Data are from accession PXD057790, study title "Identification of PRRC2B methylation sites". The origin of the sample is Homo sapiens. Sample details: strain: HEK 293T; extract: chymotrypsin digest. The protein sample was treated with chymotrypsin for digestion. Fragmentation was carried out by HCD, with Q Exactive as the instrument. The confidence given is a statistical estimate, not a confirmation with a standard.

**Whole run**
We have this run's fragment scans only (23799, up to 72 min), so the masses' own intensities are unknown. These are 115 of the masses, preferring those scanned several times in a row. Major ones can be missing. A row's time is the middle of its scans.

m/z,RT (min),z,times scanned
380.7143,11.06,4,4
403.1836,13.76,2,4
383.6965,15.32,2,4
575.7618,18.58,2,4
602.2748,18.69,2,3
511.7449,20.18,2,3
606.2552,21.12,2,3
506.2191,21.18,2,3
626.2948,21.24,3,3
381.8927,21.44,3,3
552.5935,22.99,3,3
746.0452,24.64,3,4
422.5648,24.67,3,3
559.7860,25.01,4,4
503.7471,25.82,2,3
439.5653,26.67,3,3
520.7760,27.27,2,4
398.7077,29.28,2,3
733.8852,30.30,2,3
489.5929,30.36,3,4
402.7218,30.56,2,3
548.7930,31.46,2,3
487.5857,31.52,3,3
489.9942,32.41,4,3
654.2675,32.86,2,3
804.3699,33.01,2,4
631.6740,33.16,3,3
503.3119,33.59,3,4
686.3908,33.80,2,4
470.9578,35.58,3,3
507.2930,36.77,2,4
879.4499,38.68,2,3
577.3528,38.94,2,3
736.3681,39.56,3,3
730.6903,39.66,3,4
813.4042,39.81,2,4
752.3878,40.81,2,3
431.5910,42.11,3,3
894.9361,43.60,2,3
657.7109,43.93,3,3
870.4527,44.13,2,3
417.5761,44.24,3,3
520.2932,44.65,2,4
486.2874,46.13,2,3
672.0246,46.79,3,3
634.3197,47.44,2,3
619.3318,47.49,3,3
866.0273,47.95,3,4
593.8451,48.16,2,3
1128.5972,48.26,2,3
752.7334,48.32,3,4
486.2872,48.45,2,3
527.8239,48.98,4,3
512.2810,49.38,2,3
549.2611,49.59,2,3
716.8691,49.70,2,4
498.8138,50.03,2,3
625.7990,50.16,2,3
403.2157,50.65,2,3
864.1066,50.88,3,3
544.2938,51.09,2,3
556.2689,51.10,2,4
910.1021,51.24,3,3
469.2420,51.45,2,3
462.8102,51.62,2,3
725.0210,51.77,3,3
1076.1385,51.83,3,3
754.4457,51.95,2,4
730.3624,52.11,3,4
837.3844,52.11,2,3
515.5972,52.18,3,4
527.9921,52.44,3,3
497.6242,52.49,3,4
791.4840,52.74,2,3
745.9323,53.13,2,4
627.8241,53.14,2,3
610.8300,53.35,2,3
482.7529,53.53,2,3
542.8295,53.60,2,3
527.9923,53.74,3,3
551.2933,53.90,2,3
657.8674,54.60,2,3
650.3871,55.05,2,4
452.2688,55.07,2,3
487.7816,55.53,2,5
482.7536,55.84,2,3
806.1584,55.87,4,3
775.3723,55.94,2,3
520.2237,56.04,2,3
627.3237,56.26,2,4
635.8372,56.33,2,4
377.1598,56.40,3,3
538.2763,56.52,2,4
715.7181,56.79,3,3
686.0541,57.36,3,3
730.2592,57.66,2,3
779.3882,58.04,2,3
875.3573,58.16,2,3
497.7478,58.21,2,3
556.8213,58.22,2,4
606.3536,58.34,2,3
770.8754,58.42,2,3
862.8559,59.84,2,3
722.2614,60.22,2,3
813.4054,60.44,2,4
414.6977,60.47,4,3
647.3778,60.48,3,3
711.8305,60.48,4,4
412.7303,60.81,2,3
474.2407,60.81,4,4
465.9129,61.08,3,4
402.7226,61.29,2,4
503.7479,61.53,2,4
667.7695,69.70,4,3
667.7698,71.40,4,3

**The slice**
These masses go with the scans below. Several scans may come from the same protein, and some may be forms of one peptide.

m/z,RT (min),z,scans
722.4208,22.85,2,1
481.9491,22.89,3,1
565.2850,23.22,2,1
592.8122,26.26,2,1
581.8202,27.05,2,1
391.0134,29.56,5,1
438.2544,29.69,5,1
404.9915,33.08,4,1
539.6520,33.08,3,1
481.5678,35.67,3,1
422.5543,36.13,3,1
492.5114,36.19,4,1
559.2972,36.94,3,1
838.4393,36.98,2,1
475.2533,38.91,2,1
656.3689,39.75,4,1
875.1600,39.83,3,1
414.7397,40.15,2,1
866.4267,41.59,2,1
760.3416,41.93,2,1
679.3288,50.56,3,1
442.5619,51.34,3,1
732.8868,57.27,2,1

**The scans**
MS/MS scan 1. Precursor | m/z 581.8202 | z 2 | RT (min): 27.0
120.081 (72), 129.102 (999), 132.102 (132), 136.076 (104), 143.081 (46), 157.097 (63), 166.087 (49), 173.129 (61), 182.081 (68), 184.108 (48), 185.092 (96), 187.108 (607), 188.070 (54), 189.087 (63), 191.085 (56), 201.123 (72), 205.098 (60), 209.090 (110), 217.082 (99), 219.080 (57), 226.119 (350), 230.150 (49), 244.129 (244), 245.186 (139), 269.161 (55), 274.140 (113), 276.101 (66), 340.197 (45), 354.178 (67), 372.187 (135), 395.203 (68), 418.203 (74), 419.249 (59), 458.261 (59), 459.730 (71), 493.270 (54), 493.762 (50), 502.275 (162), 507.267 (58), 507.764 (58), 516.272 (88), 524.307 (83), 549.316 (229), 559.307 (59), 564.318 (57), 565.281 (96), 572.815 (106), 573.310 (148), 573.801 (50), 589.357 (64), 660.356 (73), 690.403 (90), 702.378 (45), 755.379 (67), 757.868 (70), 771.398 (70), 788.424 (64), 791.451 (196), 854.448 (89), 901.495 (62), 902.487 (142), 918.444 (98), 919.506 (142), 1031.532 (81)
Assigned peaks: y1 at 132.10; b2-H2O at 226.12; b2 at 244.13; y2 at 245.19; b3-H2O at 354.18; b3 at 372.19; b7++ at 395.20; int(KSEL) at 458.26; b8++ at 459.73; b9-H2O++ at 507.27; b9-NH3++ at 507.76; b9++ at 516.27; y9++ at 524.31; prec-H2O++ at 572.82; prec-NH3++ at 573.31; y5 at 589.36; y6 at 690.40; b6 at 702.38; b7-H2O at 771.40; y7 at 791.45; y8-H2O at 901.50; y8-NH3 at 902.49; b8 at 918.44; y8 at 919.51; b9 at 1031.53
Best candidate: DKQTTKSELL (confidence 99%)
Source protein: Small ribosomal subunit protein mS31 (MRPS31, Q92665)

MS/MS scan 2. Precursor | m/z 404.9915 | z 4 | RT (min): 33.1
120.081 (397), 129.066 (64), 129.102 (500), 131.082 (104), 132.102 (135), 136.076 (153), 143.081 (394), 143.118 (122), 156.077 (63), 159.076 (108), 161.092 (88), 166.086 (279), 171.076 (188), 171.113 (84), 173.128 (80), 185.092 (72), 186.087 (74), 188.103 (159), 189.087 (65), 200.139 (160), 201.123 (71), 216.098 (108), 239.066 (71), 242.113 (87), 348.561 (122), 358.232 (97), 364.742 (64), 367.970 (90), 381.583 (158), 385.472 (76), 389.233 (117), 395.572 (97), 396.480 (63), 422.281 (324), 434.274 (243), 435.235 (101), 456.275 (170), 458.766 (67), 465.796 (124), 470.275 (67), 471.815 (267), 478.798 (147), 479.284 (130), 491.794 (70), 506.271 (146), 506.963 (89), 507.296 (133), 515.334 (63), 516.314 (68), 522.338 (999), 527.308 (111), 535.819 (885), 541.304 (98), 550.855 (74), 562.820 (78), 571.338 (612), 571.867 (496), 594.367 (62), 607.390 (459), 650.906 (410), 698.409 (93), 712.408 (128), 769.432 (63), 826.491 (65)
Assigned peaks: y1 at 132.10; a2 at 188.10; b2 at 216.10; y9+++ at 348.56; y6++ at 358.23; y10+++ at 381.58; y7++ at 422.28; y12+++ at 434.27; y8++ at 471.82; y9++ at 522.34; y10++ at 571.87; y11++ at 607.39; y12++ at 650.91
Best candidate: NTTSAVTVKSAIRRL (confidence 99%)
Source protein: Large ribosomal subunit protein eL43 (RPL37A, P61513)

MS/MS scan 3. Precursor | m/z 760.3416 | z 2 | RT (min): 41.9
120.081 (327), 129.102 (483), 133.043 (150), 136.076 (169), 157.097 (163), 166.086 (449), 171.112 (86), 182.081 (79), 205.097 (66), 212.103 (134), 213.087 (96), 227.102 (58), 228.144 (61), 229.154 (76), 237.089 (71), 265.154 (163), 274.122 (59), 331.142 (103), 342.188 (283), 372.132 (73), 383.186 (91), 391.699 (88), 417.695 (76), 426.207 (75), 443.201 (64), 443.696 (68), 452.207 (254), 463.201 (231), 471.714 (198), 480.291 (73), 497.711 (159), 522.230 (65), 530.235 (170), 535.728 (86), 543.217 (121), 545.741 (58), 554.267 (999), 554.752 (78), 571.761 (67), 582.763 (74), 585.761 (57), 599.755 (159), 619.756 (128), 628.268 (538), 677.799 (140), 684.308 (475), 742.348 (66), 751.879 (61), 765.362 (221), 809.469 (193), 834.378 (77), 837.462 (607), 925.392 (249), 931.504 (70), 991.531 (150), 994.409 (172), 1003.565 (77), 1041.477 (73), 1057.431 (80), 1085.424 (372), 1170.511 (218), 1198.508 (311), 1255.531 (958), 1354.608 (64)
Assigned peaks: imm F at 120.08; int(GV-CO) at 129.10; imm C(cam) at 133.04; int(GV) at 157.10; y1 at 166.09; int(LG) at 171.11; int(NP) at 212.10; int(PD) at 213.09; b2 at 228.14; y2 at 265.15; int(C[Carbamidomethyl]L) at 274.12; int(C[Carbamidomethyl]LG) at 331.14; b3 at 342.19; int(PNC[Carbamidomethyl]) at 372.13; b7++ at 383.19; b8++ at 463.20; b9++ at 543.22; b5 at 554.27; b10++ at 599.76; b11-NH3++ at 619.76; b11++ at 628.27; b12++ at 677.80; b7 at 765.36; b8 at 925.39; a9 at 1057.43; b9 at 1085.42; a10 at 1170.51; b10 at 1198.51; b11 at 1255.53; b12 at 1354.61
Best candidate: RANPDPNC[Carbamidomethyl]C[Carbamidomethyl]LGVF (confidence 99%)
Source protein: Transformer-2 protein homolog beta (TRA2B, P62995)

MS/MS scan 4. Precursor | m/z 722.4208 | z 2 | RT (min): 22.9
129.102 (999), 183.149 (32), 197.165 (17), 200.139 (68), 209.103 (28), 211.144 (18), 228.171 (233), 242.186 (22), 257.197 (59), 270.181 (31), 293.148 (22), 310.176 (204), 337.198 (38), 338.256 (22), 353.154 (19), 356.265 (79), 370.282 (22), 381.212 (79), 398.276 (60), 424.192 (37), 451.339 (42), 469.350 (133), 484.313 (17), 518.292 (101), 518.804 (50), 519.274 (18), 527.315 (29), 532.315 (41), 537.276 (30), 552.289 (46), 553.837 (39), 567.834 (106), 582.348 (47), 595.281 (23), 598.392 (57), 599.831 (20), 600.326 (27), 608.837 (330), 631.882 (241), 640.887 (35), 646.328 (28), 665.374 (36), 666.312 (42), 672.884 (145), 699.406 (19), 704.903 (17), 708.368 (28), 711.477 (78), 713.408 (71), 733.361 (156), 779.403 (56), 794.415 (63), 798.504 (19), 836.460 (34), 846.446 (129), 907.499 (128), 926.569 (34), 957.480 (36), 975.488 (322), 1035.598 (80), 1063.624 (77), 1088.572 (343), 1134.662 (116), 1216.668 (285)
Assigned peaks: int(AK) at 200.14; int(HA) at 209.10; b2-NH3 at 211.14; b2 at 228.17; int(KI) at 242.19; int(KK) at 257.20; y2-NH3 at 293.15; y2 at 310.18; int(HAK) at 337.20; b3-H2O at 338.26; int(SQH) at 353.15; b3 at 356.27; int(KKI) at 370.28; y3 at 381.21; int(SQHA) at 424.19; b4-H2O at 451.34; b4 at 469.35; int(KIEI) at 484.31; b9++ at 532.32; b10++ at 567.83; b5 at 598.39; y10-H2O++ at 599.83; y10-NH3++ at 600.33; y10++ at 608.84; b11++ at 631.88; y5 at 646.33; y11++ at 672.88; b6 at 711.48; prec-H2O++ at 713.41; y6 at 733.36; b7 at 798.50; y7 at 846.45; b8 at 926.57; y8-H2O at 957.48; y8 at 975.49; b9 at 1063.62; y9 at 1088.57; b10 at 1134.66; y10 at 1216.67
Best candidate: VKKIEISQHAKY (confidence 99%)
Source protein: Large ribosomal subunit protein eL43 (RPL37A, P61513)

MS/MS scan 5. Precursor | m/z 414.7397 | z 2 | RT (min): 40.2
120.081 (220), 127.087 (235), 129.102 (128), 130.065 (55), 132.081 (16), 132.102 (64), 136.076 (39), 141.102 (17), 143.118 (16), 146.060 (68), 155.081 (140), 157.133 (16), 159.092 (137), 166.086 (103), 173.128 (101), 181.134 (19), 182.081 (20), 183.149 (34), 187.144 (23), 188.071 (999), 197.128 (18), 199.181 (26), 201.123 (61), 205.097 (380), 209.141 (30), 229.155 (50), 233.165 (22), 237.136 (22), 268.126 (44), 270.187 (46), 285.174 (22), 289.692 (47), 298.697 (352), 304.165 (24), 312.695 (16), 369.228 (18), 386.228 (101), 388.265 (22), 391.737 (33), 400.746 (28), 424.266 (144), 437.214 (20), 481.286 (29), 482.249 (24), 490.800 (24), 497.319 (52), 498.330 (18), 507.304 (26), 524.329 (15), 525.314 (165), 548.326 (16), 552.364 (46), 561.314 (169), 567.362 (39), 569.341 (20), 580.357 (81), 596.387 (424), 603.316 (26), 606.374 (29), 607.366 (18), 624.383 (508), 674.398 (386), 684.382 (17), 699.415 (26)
Assigned peaks: a2 at 127.09; b2 at 155.08; imm W at 159.09; int(TV-CO) at 173.13; int(TV) at 201.12; y1 at 205.10; y2 at 304.17; b6++ at 312.70; y6++ at 386.23; b4 at 424.27; a5 at 497.32; b5-H2O at 507.30; b5 at 525.31; y4 at 561.31; int(PLRTV) at 567.36; a6 at 596.39; b6-H2O at 606.37; b6 at 624.38; y5 at 674.40
Best candidate: GPLRTVW (confidence 99%)
Source protein: Serine/arginine-rich splicing factor 7 (SRSF7, Q16629)

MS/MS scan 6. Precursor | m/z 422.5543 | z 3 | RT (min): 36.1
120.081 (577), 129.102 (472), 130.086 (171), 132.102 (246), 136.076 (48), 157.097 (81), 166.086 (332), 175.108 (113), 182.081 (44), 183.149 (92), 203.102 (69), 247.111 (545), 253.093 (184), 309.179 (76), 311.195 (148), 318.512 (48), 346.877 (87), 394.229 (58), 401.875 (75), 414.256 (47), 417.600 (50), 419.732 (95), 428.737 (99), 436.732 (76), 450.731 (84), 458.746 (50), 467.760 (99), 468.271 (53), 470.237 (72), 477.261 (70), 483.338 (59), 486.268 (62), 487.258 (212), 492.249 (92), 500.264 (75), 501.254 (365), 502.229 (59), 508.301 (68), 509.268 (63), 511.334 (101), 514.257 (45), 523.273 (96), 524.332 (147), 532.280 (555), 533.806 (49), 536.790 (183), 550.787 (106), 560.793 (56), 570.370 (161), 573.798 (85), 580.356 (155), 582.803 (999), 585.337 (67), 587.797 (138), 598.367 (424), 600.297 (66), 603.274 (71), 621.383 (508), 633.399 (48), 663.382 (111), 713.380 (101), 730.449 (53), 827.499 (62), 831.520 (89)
Assigned peaks: imm F at 120.08; y1 at 166.09; a2 at 175.11; b2 at 203.10; b7++ at 436.73; y7++ at 467.76; b4-H2O at 470.24; b8-H2O++ at 492.25; b8++ at 501.25; int(TERD) at 502.23; y8-H2O++ at 523.27; y8++ at 532.28; b9++ at 550.79; y9-H2O++ at 573.80; y9++ at 582.80; b5 at 603.27; y5 at 663.38
Best candidate: TTERDLREVF (confidence 99%)
Source protein: Transformer-2 protein homolog beta (TRA2B, P62995) (or a close relative)

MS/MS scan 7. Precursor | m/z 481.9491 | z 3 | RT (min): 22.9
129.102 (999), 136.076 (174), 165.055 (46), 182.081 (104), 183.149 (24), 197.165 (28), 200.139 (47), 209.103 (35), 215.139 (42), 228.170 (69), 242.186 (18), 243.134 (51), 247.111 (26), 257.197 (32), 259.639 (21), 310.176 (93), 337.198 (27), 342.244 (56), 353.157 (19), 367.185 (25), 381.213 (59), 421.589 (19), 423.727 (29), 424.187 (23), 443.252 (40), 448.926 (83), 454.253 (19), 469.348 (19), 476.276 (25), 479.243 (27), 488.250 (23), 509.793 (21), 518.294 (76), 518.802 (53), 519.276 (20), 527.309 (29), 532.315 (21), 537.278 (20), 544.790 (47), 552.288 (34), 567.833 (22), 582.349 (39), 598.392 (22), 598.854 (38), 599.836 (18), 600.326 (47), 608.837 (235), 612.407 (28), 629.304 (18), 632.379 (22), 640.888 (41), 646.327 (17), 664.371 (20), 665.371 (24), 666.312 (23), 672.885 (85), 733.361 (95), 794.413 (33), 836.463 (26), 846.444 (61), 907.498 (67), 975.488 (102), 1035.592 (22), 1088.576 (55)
Same neutral mass as scan 4, at another charge and at about the same time. Shared peaks include that scan's y3, y5, y6, y7, y8, y9, y10++ and y11++.
Assigned peaks: imm Y at 136.08; y1 at 182.08; int(AK) at 200.14; int(HA) at 209.10; int(IE-CO) at 215.14; b2 at 228.17; int(KI) at 242.19; int(IE) at 243.13; int(KK) at 257.20; y4++ at 259.64; y2 at 310.18; int(HAK) at 337.20; int(SQH) at 353.16; y6++ at 367.19; y3 at 381.21; y7++ at 423.73; int(IEIS) at 443.25; y11+++ at 448.93; b4 at 469.35; prec-NH3+++ at 476.28; y8-H2O++ at 479.24; y8++ at 488.25; b9++ at 532.32; y9++ at 544.79; b10++ at 567.83; b5 at 598.39; y10-H2O++ at 599.84; y10-NH3++ at 600.33; y10++ at 608.84; y5-NH3 at 629.30; y5 at 646.33; y11-NH3++ at 664.37; y11++ at 672.89; y6 at 733.36; y7 at 846.44; y8 at 975.49; y9 at 1088.58
Best candidate: VKKIEISQHAKY (confidence 99%)
Source protein: Large ribosomal subunit protein eL43 (RPL37A, P61513)

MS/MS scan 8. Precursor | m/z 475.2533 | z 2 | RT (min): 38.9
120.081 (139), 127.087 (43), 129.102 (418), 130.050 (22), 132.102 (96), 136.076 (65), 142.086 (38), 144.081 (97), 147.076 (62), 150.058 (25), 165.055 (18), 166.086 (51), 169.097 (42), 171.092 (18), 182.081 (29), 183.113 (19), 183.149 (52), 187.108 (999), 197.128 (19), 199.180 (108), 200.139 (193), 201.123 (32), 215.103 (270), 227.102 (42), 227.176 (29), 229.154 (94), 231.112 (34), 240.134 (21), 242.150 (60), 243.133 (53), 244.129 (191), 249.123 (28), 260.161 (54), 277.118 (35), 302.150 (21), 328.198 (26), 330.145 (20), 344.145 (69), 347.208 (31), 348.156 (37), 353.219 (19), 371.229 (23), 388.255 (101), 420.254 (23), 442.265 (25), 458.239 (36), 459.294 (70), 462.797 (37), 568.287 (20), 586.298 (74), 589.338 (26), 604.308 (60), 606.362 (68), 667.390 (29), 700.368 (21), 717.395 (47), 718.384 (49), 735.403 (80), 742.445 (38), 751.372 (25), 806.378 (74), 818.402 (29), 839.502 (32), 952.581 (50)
Assigned peaks: imm F at 120.08; y1 at 132.10; a2 at 187.11; int(AK) at 200.14; b2 at 215.10; y2-H2O at 242.15; y2-NH3 at 243.13; int(EF-CO) at 249.12; y2 at 260.16; int(EF) at 277.12; int(AKQ) at 328.20; int(EFA-H2O) at 330.15; b3 at 344.15; int(FAK) at 347.21; int(EFA) at 348.16; y3-NH3 at 371.23; y3 at 388.26; y4-NH3 at 442.27; y4 at 459.29; y5-NH3 at 589.34; y5 at 606.36; y6-H2O at 717.40; y6-NH3 at 718.38; y6 at 735.40; b7 at 818.40
Best candidate: DVEFAKQL (confidence 99%)
Source protein: Small ribosomal subunit protein mS31 (MRPS31, Q92665)

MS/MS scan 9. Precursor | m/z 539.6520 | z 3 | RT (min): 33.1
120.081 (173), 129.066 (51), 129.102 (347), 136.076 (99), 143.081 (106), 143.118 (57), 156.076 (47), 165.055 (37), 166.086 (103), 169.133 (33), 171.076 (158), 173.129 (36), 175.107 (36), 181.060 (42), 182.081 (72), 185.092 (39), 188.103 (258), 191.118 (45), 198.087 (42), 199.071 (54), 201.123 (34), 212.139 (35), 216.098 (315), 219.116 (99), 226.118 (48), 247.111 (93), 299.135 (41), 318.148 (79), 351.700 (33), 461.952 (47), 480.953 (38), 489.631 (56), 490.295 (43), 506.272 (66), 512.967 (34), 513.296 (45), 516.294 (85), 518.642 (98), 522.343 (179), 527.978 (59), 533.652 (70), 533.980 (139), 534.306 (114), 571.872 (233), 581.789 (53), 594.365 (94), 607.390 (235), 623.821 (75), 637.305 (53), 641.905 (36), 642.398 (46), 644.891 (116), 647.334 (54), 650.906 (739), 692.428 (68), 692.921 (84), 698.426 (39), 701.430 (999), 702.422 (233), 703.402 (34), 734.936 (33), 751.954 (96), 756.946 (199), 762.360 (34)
Same neutral mass as scan 2, at another charge and at about the same time. Shared peaks include that scan's b2, y9++, y10++, y11++ and y12++.
Assigned peaks: int(VT-CO) at 173.13; a2 at 188.10; b2-H2O at 198.09; b2-NH3 at 199.07; int(VT) at 201.12; b2 at 216.10; b3-H2O at 299.14; y9++ at 522.34; prec-H2O+++ at 533.65; prec-NH3+++ at 533.98; y10++ at 571.87; y11++ at 607.39; y12-H2O++ at 641.91; y12-NH3++ at 642.40; y12++ at 650.91; y13-H2O++ at 692.43; y13-NH3++ at 692.92; y6-NH3 at 698.43; y13++ at 701.43; y14++ at 751.95
Best candidate: NTTSAVTVKSAIRRL (confidence 90%)
Source protein: Large ribosomal subunit protein eL43 (RPL37A, P61513)

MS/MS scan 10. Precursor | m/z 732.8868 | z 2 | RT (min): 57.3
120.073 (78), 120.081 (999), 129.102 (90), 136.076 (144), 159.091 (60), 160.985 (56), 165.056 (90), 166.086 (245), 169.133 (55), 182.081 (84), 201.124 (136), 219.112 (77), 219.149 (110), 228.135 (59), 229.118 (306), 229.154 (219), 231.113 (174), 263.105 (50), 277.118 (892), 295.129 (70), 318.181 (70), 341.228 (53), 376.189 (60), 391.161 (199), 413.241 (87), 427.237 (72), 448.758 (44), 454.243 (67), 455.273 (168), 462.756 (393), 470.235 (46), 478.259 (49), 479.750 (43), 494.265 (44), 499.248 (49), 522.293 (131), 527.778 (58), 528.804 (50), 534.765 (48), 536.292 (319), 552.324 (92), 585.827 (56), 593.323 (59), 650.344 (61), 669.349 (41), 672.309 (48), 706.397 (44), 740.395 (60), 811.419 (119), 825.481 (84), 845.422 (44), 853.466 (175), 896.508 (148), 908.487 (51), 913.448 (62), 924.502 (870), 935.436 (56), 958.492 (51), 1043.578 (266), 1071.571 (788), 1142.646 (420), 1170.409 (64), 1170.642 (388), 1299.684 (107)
Assigned peaks: imm F at 120.08; y1 at 166.09; int(VE-CO) at 201.12; int(FA) at 219.11; int(VE) at 229.12; y2-H2O at 277.12; y2 at 295.13; int(AFV) at 318.18; b3 at 341.23; y3-H2O at 376.19; b8++ at 427.24; b9-NH3++ at 454.24; b4 at 455.27; b9++ at 462.76; b10-NH3++ at 527.78; b10++ at 536.29; b5 at 552.32; b11++ at 585.83; b12++ at 650.34; b7 at 706.40; b8 at 853.47; a9 at 896.51; y8 at 913.45; b9 at 924.50; a10 at 1043.58; b10 at 1071.57; a11 at 1142.65; b11 at 1170.64; b12 at 1299.68
Best candidate: IARNPPGFAFVEF (confidence 99%)
Source protein: Serine/arginine-rich splicing factor 7 (SRSF7, Q16629)

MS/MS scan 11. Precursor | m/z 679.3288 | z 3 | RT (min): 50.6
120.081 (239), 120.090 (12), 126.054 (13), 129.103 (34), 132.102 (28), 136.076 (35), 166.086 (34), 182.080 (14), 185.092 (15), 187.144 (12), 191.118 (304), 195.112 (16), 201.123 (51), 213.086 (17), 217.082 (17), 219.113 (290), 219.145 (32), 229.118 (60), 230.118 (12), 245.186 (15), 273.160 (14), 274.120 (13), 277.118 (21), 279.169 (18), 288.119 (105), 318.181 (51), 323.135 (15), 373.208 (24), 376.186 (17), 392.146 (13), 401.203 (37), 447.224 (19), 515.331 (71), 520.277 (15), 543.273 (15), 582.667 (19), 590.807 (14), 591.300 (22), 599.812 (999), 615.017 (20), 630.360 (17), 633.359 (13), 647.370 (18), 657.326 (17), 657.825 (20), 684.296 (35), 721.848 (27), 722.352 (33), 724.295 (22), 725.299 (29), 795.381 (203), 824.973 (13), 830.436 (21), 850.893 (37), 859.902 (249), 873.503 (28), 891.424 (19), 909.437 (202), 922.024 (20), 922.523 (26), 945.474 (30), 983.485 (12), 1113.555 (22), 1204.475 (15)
Assigned peaks: imm F at 120.08; y1 at 132.10; int(DP-CO) at 185.09; a2 at 191.12; int(VE-CO) at 201.12; int(DP) at 213.09; b2 at 219.11; int(VE) at 229.12; int(EF) at 277.12; b3 at 318.18; int(FVE) at 376.19; int(FED) at 392.15; b4 at 447.22; y5 at 515.33; y11-H2O++ at 590.81; y11-NH3++ at 591.30; y11++ at 599.81; y6 at 630.36; y12++ at 657.33; y12++ 13C at 657.83; int(PRDAED) at 684.30; y13++ at 721.85; y13++ 13C at 722.35; y14++ at 795.38; y8 at 830.44; y15-H2O++ at 850.89; y15++ at 859.90; y16++ at 909.44
Best candidate: AFVEFEDPRDAEDAVRGL (confidence 99%)
Source protein: Serine/arginine-rich splicing factor 7 (SRSF7, Q16629)

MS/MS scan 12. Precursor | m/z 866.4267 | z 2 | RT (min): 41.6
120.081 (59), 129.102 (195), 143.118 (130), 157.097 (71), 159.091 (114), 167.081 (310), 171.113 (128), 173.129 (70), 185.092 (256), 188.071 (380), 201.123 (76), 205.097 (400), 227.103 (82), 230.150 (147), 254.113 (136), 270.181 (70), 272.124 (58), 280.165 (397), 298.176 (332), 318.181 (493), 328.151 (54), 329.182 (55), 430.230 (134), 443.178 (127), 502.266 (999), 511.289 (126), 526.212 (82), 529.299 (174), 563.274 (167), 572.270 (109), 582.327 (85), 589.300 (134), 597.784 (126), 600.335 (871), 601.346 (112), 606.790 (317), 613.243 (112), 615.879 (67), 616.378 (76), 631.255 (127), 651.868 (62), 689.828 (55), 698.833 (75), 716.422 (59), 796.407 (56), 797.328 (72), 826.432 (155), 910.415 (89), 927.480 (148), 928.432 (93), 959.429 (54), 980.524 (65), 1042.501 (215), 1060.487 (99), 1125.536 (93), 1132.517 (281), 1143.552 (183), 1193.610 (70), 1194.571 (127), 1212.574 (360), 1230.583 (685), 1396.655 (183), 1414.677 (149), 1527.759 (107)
Assigned peaks: a2 at 143.12; int(SP-CO) at 157.10; imm W at 159.09; int(SP-H2O) at 167.08; b2 at 171.11; int(VT-CO) at 173.13; int(SP) at 185.09; int(VT) at 201.12; y1 at 205.10; int(PE) at 227.10; int(TK) at 230.15; int(SPS-H2O) at 254.11; int(SPS) at 272.12; int(PSL-H2O) at 280.17; int(PSL) at 298.18; y2 at 318.18; int(PET) at 328.15; int(KEA) at 329.18; int(TKEA) at 430.23; int(PETD) at 443.18; y4 at 502.27; b5-H2O at 511.29; b5 at 529.30; b11-H2O++ at 563.27; b6-H2O at 582.33; y5 at 589.30; b6 at 600.34; b12-H2O++ at 606.79; int(PETDTS) at 631.26; b14-H2O++ at 698.83; b8 at 826.43; b9 at 927.48; b10 at 1042.50; b11-H2O at 1125.54; y10 at 1132.52; b11 at 1143.55; b12-H2O at 1212.57; b12 at 1230.58; b14-H2O at 1396.66; b14 at 1414.68; b15 at 1527.76
Best candidate: AVTKEAPETDTSPSLW (confidence 99%)
Source protein: Small ribosomal subunit protein mS31 (MRPS31, Q92665)

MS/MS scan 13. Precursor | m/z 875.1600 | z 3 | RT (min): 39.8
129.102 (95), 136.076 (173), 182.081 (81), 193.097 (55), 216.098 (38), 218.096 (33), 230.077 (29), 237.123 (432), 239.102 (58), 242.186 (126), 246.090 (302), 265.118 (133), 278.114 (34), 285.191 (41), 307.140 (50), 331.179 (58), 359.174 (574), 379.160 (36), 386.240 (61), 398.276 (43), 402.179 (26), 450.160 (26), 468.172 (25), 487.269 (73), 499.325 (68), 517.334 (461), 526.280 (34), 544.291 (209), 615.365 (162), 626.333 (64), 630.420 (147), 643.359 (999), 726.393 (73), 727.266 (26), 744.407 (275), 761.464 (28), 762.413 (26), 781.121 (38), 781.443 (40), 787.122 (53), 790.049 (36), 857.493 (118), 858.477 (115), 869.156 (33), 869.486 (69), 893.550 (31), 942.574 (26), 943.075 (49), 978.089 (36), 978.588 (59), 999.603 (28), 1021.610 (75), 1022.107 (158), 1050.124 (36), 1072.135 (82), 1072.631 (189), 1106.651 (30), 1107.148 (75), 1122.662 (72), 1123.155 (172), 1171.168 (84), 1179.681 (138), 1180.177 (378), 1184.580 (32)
Assigned peaks: imm Y at 136.08; a2 at 237.12; b2 at 265.12; b3 at 379.16; prec-NH3+++ at 869.16; prec-NH3+++ 13C at 869.49; y16++ at 942.57; y16++ 13C at 943.08; y17++ at 978.09; y17++ 13C at 978.59; y18++ at 1021.61; y18++ 13C at 1022.11; y19++ at 1072.14; y19++ 13C at 1072.63; y20++ at 1122.66; y20++ 13C at 1123.16; y21-NH3++ at 1171.17; y21++ at 1179.68; y21++ 13C at 1180.18
Best candidate: TYNTTSAVTVKSAIRRLKELKDQ with an M+1 precursor (confidence 90%)
Source protein: Large ribosomal subunit protein eL43 (RPL37A, P61513)

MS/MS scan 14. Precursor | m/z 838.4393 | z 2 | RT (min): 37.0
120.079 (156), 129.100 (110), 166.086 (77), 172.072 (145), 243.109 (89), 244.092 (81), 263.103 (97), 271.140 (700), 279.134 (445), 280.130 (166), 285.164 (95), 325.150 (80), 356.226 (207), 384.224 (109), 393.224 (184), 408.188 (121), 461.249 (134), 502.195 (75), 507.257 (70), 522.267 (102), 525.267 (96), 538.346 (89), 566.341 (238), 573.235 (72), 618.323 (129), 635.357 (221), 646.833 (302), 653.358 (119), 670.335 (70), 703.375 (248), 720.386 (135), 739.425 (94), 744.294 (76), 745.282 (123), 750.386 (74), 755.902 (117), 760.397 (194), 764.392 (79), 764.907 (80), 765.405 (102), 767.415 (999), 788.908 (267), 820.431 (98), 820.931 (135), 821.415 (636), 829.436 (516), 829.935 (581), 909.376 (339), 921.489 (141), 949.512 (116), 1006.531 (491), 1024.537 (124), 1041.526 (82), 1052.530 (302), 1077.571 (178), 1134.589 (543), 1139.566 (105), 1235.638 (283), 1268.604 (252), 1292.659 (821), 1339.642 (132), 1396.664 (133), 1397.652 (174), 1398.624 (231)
Assigned peaks: imm F at 120.08; a2 at 129.10; y1 at 166.09; int(GN) at 172.07; b3 at 271.14; a4 at 356.23; b4 at 384.22; y3 at 393.22; y4 at 522.27; b6-NH3 at 525.27; y12++ at 618.32; y5 at 635.36; y13++ at 646.83; y14++ at 703.38; b15++ at 720.39; b16++ at 755.90; y15++ at 760.40; y6 at 764.39; y16++ at 788.91; y7 at 821.42; prec-H2O++ at 829.44; prec-NH3++ at 829.94; y8 at 949.51; y9 at 1006.53; b12 at 1041.53; y10 at 1077.57; y11 at 1134.59; y12 at 1235.64; y13 at 1292.66
Best candidate: VGNLGTGAGKGELERAF (confidence 99%)
Source protein: Serine/arginine-rich splicing factor 7 (SRSF7, Q16629)

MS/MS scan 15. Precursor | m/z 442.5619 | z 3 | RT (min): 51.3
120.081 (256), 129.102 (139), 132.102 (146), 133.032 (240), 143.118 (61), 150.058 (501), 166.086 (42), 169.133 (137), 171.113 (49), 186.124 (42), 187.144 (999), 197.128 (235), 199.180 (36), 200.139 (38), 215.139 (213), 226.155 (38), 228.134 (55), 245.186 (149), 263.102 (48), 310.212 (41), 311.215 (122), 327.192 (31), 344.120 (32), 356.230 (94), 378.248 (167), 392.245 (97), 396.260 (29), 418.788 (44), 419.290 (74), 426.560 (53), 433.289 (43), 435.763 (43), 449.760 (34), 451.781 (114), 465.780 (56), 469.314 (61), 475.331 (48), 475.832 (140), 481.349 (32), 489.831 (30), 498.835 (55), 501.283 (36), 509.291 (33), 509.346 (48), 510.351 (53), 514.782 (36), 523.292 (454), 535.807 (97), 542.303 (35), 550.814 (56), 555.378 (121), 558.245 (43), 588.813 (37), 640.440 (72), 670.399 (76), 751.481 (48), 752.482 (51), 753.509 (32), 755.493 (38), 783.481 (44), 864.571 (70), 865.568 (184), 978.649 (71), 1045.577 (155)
Assigned peaks: imm F at 120.08; y1 at 150.06; b6-NH3++ at 327.19; b7++ at 392.25; b8++ at 465.78; b9-NH3++ at 514.78; b9++ at 523.29; b10++ at 588.81; b6 at 670.40; a7 at 755.49; b7 at 783.48; b9 at 1045.58
Best candidate: TGKRLNIFDMM (confidence 99%)
Source protein: Small ribosomal subunit protein mS31 (MRPS31, Q92665)

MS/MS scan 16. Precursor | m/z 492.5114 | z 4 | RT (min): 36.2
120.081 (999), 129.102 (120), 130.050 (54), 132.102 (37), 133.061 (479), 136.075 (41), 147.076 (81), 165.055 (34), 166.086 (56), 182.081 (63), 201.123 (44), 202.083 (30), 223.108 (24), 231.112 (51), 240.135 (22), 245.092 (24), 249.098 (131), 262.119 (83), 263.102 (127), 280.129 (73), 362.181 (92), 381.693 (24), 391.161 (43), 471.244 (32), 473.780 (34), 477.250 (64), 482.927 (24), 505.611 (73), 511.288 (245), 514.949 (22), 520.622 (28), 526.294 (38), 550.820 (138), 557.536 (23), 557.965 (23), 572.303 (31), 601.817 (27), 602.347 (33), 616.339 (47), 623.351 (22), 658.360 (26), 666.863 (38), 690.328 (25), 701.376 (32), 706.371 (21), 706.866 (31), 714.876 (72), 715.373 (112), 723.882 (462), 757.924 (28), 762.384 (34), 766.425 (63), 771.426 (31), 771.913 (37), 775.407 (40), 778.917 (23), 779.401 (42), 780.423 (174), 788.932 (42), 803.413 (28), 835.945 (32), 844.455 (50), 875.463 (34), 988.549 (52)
Assigned peaks: imm F at 120.08; y1 at 133.06; int(SN) at 202.08; b2-NH3 at 245.09; b2 at 262.12; y2-NH3 at 263.10; y2 at 280.13; b6++ at 381.69; b3 at 391.16; b12+++ at 482.93; b13+++ at 520.62; y13+++ at 526.29; b10++ at 623.35; b11++ at 666.86; b12-H2O++ at 714.88; b12-NH3++ at 715.37; b12++ at 723.88; b6 at 762.38; b13-H2O++ at 771.43; b13-NH3++ at 771.91; b13++ at 780.42; y13++ at 788.93; b14-NH3++ at 835.95; b14++ at 844.46; b7 at 875.46; b8 at 988.55
Best candidate: FNEKKDILKESNIQFN (confidence 99%)
Source protein: Small ribosomal subunit protein mS31 (MRPS31, Q92665)

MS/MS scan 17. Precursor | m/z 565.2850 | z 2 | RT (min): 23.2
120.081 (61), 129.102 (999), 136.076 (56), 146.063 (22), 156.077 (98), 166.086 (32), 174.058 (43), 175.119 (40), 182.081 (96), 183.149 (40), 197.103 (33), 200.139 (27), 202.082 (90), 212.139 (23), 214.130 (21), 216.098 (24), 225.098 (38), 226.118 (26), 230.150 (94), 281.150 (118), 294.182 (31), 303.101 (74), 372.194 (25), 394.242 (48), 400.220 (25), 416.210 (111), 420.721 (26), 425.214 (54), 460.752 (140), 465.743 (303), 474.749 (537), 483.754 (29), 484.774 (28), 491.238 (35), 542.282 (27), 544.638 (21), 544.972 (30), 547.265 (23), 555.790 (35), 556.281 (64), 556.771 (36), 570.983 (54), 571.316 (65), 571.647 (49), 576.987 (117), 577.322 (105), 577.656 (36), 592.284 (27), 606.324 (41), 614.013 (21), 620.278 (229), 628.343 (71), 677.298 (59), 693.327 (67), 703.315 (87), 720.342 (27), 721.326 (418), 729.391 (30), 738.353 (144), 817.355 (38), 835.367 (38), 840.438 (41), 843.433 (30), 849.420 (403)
Assigned peaks: imm Y at 136.08; y1 at 182.08; b2-NH3 at 197.10; int(TK-H2O) at 212.14; b2 at 214.13; int(TK) at 230.15; y2 at 281.15; b8++ at 425.21; b9-H2O++ at 465.74; b9++ at 474.75; b5 at 491.24; prec-H2O++ at 556.28; prec-NH3++ at 556.77; a6 at 592.28; b6 at 620.28; a7 at 693.33; b7-H2O at 703.32; b7 at 721.33; b8 at 849.42
Best candidate: GRYGGETKVY (confidence 95%)
Source protein: Serine/arginine-rich splicing factor 7 (SRSF7, Q16629)

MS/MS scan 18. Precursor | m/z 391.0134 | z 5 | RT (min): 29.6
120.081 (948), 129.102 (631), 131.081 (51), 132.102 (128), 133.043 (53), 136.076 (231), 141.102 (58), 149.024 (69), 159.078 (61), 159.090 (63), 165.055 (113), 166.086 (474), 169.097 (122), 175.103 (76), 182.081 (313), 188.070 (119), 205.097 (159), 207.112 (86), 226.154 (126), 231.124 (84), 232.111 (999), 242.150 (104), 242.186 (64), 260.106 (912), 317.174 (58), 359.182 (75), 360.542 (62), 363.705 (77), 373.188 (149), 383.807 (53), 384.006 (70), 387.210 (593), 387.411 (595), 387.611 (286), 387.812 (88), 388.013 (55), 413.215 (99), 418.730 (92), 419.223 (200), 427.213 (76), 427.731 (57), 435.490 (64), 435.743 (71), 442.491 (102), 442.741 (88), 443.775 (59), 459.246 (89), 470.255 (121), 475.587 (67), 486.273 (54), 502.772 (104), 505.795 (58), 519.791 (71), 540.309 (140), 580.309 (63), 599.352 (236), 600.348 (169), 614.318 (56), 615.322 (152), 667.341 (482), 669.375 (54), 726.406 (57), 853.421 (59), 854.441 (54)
Assigned peaks: imm F at 120.08; y1 at 166.09; y9+++ at 360.54; y6++ at 363.71; prec-H2O^5 at 387.21; prec-NH3^5 at 387.41; prec-NH3^5 13C at 387.61; prec-NH3^5 13C2 at 387.81; prec-NH3^5 13C3 at 388.01; y7-NH3++ at 419.22; b7-H2O++ at 427.21; y7++ at 427.73; y3 at 459.25; y9++ at 540.31; y6 at 726.41; b7-H2O at 853.42
Best candidate: EKHLESFPKQGPIRHF with an M+1 precursor (confidence 90%)
Source protein: Small ribosomal subunit protein mS31 (MRPS31, Q92665)

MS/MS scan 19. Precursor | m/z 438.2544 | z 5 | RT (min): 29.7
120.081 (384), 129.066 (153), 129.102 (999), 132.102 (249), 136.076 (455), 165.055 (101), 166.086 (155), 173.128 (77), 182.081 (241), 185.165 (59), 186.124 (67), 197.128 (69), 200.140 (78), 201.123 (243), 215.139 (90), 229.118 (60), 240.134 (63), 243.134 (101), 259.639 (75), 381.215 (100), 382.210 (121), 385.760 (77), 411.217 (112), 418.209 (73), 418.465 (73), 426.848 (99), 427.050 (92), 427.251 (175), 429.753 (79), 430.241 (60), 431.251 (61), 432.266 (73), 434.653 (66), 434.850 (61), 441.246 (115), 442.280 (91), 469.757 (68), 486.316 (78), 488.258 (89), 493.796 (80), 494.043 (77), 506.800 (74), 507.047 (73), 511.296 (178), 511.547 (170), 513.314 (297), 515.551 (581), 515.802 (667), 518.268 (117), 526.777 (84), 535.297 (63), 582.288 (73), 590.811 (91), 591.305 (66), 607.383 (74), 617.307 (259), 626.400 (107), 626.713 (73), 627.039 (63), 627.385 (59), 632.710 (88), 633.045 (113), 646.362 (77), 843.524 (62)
Compared with scan 7, this peptide measures about 743.41 Da heavier. Shared peaks include scan 7's y1, y3 and y4++.
Assigned peaks: b2 at 129.07; imm Y at 136.08; y1 at 182.08; y4++ at 259.64; y3 at 381.22; y18^5 at 426.85; y18^5 13C at 427.05; y18^5 13C2 at 427.25; prec-H2O^5 at 434.65; prec-NH3^5 at 434.85; y4 at 518.27
Best candidate: GASLRKMVKKIEISQHAKY (confidence 90%)
Source protein: Large ribosomal subunit protein eL43 (RPL37A, P61513)

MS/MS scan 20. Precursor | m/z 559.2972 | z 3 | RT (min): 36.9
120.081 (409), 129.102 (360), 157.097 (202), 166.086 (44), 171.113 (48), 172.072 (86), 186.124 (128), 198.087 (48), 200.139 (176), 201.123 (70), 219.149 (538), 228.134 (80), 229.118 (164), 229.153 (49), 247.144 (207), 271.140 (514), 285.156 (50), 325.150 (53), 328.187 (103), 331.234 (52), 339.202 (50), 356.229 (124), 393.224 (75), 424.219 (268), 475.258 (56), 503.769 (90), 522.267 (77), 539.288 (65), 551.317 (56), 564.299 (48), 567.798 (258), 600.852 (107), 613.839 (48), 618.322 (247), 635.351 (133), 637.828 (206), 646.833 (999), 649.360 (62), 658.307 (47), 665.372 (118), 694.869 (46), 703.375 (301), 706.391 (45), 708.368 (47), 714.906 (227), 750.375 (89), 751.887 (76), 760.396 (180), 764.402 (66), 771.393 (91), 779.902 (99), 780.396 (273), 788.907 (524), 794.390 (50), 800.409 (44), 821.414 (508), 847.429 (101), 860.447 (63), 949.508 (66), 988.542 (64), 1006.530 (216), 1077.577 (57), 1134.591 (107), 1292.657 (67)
The same neutral mass as scan 14, in a different charge state and at about the same time. Recurring here: that scan's y10, y11, y12++, y13, y13++, y14++, y15++ and y16++.
Assigned peaks: imm F at 120.08; a2 at 129.10; b2 at 157.10; y1 at 166.09; int(LG) at 171.11; int(GN) at 172.07; int(GK) at 186.12; int(NL-CO) at 200.14; int(NL) at 228.13; b3 at 271.14; int(GNL) at 285.16; y3 at 393.22; b5-NH3 at 424.22; y8++ at 475.26; y9++ at 503.77; y4 at 522.27; y10++ at 539.29; y11++ at 567.80; y12++ at 618.32; y5 at 635.35; y13-H2O++ at 637.83; y13++ at 646.83; y14++ at 703.38; y15-NH3++ at 751.89; y15++ at 760.40; y16-H2O++ at 779.90; y16-NH3++ at 780.40; y16++ at 788.91; y7 at 821.41; y8 at 949.51; y9 at 1006.53; y10 at 1077.58; y11 at 1134.59; y13 at 1292.66
Best candidate: VGNLGTGAGKGELERAF (confidence 99%)
Source protein: Serine/arginine-rich splicing factor 7 (SRSF7, Q16629)

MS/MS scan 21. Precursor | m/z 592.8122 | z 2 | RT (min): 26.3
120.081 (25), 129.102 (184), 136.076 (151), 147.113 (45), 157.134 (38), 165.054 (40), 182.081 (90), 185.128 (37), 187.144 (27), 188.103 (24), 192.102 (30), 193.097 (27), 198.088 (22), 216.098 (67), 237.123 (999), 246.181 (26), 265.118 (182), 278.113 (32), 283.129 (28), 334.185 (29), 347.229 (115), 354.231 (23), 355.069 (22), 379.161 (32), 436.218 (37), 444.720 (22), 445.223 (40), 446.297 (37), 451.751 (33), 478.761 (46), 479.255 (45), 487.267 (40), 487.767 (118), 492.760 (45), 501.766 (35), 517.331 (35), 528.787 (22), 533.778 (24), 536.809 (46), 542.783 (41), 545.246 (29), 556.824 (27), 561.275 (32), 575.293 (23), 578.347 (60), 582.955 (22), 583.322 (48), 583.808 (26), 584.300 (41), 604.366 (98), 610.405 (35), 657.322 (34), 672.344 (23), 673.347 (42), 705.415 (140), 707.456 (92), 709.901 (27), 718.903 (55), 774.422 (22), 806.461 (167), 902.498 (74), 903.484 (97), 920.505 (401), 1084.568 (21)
Assigned peaks: y1-H2O at 129.10; imm Y at 136.08; y1 at 147.11; int(NT-CO) at 188.10; int(NT-H2O) at 198.09; int(NT) at 216.10; a2 at 237.12; y2 at 246.18; b2 at 265.12; int(YN) at 278.11; y3 at 347.23; b3 at 379.16; y4 at 446.30; y9-H2O++ at 451.75; y5 at 517.33; y10-NH3++ at 533.78; prec-H2O++ at 583.81; prec-NH3++ at 584.30; y6 at 604.37; y7 at 705.42; y8 at 806.46; y9-H2O at 902.50; y9-NH3 at 903.48; y9 at 920.51
Best candidate: TYNTTSAVTVK (confidence 99%)
Source protein: Large ribosomal subunit protein eL43 (RPL37A, P61513)

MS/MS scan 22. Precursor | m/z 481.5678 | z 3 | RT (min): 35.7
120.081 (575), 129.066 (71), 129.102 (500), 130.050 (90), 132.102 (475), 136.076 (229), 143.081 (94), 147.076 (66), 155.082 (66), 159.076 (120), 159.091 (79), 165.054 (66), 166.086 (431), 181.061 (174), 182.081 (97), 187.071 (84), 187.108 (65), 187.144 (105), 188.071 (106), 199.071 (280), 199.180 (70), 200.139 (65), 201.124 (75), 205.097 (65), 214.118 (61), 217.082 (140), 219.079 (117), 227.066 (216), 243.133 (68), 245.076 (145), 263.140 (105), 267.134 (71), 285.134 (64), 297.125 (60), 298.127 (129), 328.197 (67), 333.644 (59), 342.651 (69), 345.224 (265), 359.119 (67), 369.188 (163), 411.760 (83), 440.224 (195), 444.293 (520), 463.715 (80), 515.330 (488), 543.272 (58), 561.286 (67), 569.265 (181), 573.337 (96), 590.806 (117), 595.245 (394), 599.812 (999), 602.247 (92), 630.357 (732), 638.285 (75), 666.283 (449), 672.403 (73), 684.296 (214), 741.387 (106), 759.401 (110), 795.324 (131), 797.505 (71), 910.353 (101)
Compared with scan 11, this peptide measures about 593.28 Da lighter. The peaks in common include that scan's y1, y5, y6 and y11++.
Assigned peaks: y1 at 132.10; int(DA-CO) at 159.08; int(DA) at 187.07; a2 at 217.08; b2-H2O at 227.07; b2 at 245.08; b5-H2O++ at 298.13; y3-NH3 at 328.20; b6-H2O++ at 333.64; b6++ at 342.65; y3 at 345.22; int(DPR) at 369.19; int(PRDA) at 440.22; y4 at 444.29; y5 at 515.33; int(PRDAE) at 569.27; y11-H2O++ at 590.81; b5-H2O at 595.25; y11++ at 599.81; y6 at 630.36; b6-H2O at 666.28; b6 at 684.30; y7-H2O at 741.39; y7 at 759.40; b7-H2O at 795.32; b8-H2O at 910.35
Best candidate: EDPRDAEDAVRGL (confidence 99%)
Source protein: Serine/arginine-rich splicing factor 7 (SRSF7, Q16629)

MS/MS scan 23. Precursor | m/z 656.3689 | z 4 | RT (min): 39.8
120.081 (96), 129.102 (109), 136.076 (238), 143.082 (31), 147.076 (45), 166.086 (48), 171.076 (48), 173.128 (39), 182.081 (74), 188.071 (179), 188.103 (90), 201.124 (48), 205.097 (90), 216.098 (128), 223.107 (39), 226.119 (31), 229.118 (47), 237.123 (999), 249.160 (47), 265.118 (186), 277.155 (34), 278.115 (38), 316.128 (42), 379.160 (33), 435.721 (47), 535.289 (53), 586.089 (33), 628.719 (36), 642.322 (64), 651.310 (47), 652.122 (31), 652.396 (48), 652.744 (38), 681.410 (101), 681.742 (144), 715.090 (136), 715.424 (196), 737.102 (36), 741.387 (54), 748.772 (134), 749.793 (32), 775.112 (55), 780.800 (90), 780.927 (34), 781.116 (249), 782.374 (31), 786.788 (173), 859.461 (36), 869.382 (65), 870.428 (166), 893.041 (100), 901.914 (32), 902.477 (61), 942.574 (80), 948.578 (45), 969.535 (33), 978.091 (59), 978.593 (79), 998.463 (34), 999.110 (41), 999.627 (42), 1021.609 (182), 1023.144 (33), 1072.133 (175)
Assigned peaks: imm Y at 136.08; y1 at 147.08; int(VT-CO) at 173.13; int(NT-CO) at 188.10; int(VT) at 201.12; int(NT) at 216.10; a2 at 237.12; b2 at 265.12; int(YN) at 278.12; b3 at 379.16; y16+++ at 628.72; y17+++ at 652.40; y18+++ at 681.41; y18+++ 13C at 681.74; y19+++ at 715.09; y19+++ 13C at 715.42; y20+++ at 748.77; y21+++ at 786.79; y15++ at 893.04; y16++ at 942.57; y17++ at 978.09; y17++ 13C at 978.59; y18++ at 1021.61; y19++ at 1072.13
Best candidate: TYNTTSAVTVKSAIRRLKELKDQ (confidence 90%)
Source protein: Large ribosomal subunit protein eL43 (RPL37A, P61513)

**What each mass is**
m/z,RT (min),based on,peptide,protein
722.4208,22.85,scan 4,VKKIEISQHAKY,RPL37A
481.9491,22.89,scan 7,VKKIEISQHAKY,RPL37A
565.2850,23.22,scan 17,GRYGGETKVY,SRSF7
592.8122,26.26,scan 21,TYNTTSAVTVK,RPL37A
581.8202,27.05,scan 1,DKQTTKSELL,MRPS31
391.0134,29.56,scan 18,EKHLESFPKQGPIRHF with an M+1 precursor,MRPS31
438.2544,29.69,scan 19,GASLRKMVKKIEISQHAKY,RPL37A
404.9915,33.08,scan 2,NTTSAVTVKSAIRRL,RPL37A
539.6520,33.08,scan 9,NTTSAVTVKSAIRRL,RPL37A
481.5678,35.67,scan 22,EDPRDAEDAVRGL,SRSF7
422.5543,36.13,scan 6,TTERDLREVF,TRA2B (or a close relative)
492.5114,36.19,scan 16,FNEKKDILKESNIQFN,MRPS31
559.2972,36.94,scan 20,VGNLGTGAGKGELERAF,SRSF7
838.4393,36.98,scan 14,VGNLGTGAGKGELERAF,SRSF7
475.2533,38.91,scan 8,DVEFAKQL,MRPS31
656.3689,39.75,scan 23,TYNTTSAVTVKSAIRRLKELKDQ,RPL37A
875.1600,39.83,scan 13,TYNTTSAVTVKSAIRRLKELKDQ with an M+1 precursor,RPL37A
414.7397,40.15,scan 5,GPLRTVW,SRSF7
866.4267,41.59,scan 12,AVTKEAPETDTSPSLW,MRPS31
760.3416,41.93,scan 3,RANPDPNC[Carbamidomethyl]C[Carbamidomethyl]LGVF,TRA2B
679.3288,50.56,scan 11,AFVEFEDPRDAEDAVRGL,SRSF7
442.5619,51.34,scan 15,TGKRLNIFDMM,MRPS31
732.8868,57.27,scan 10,IARNPPGFAFVEF,SRSF7

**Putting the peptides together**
- Scans 1, 8, 12, 15, 16 and 18: 6 peptides of Small ribosomal subunit protein mS31 (MRPS31, Q92665). These scans cover residues 169-178, 252-286, 335-350 and 380-395 of its 395 residues.
- Scans 2, 4, 7, 9, 13, 19, 21 and 23: 5 peptides of Large ribosomal subunit protein eL43 (RPL37A, P61513). These scans cover residues 19-37 and 70-92 of its 92 residues.
- Scans 3 and 6: 2 peptides of Transformer-2 protein homolog beta (TRA2B, P62995). These scans cover residues 111-123 and 129-138 of its 288 residues. 1 of the peptides could also come from a close relative.
- Scans 5, 10, 11, 14, 17, 20 and 22: 6 peptides of Serine/arginine-rich splicing factor 7 (SRSF7, Q16629). These scans cover residues 5-31 and 35-67 of its 238 residues.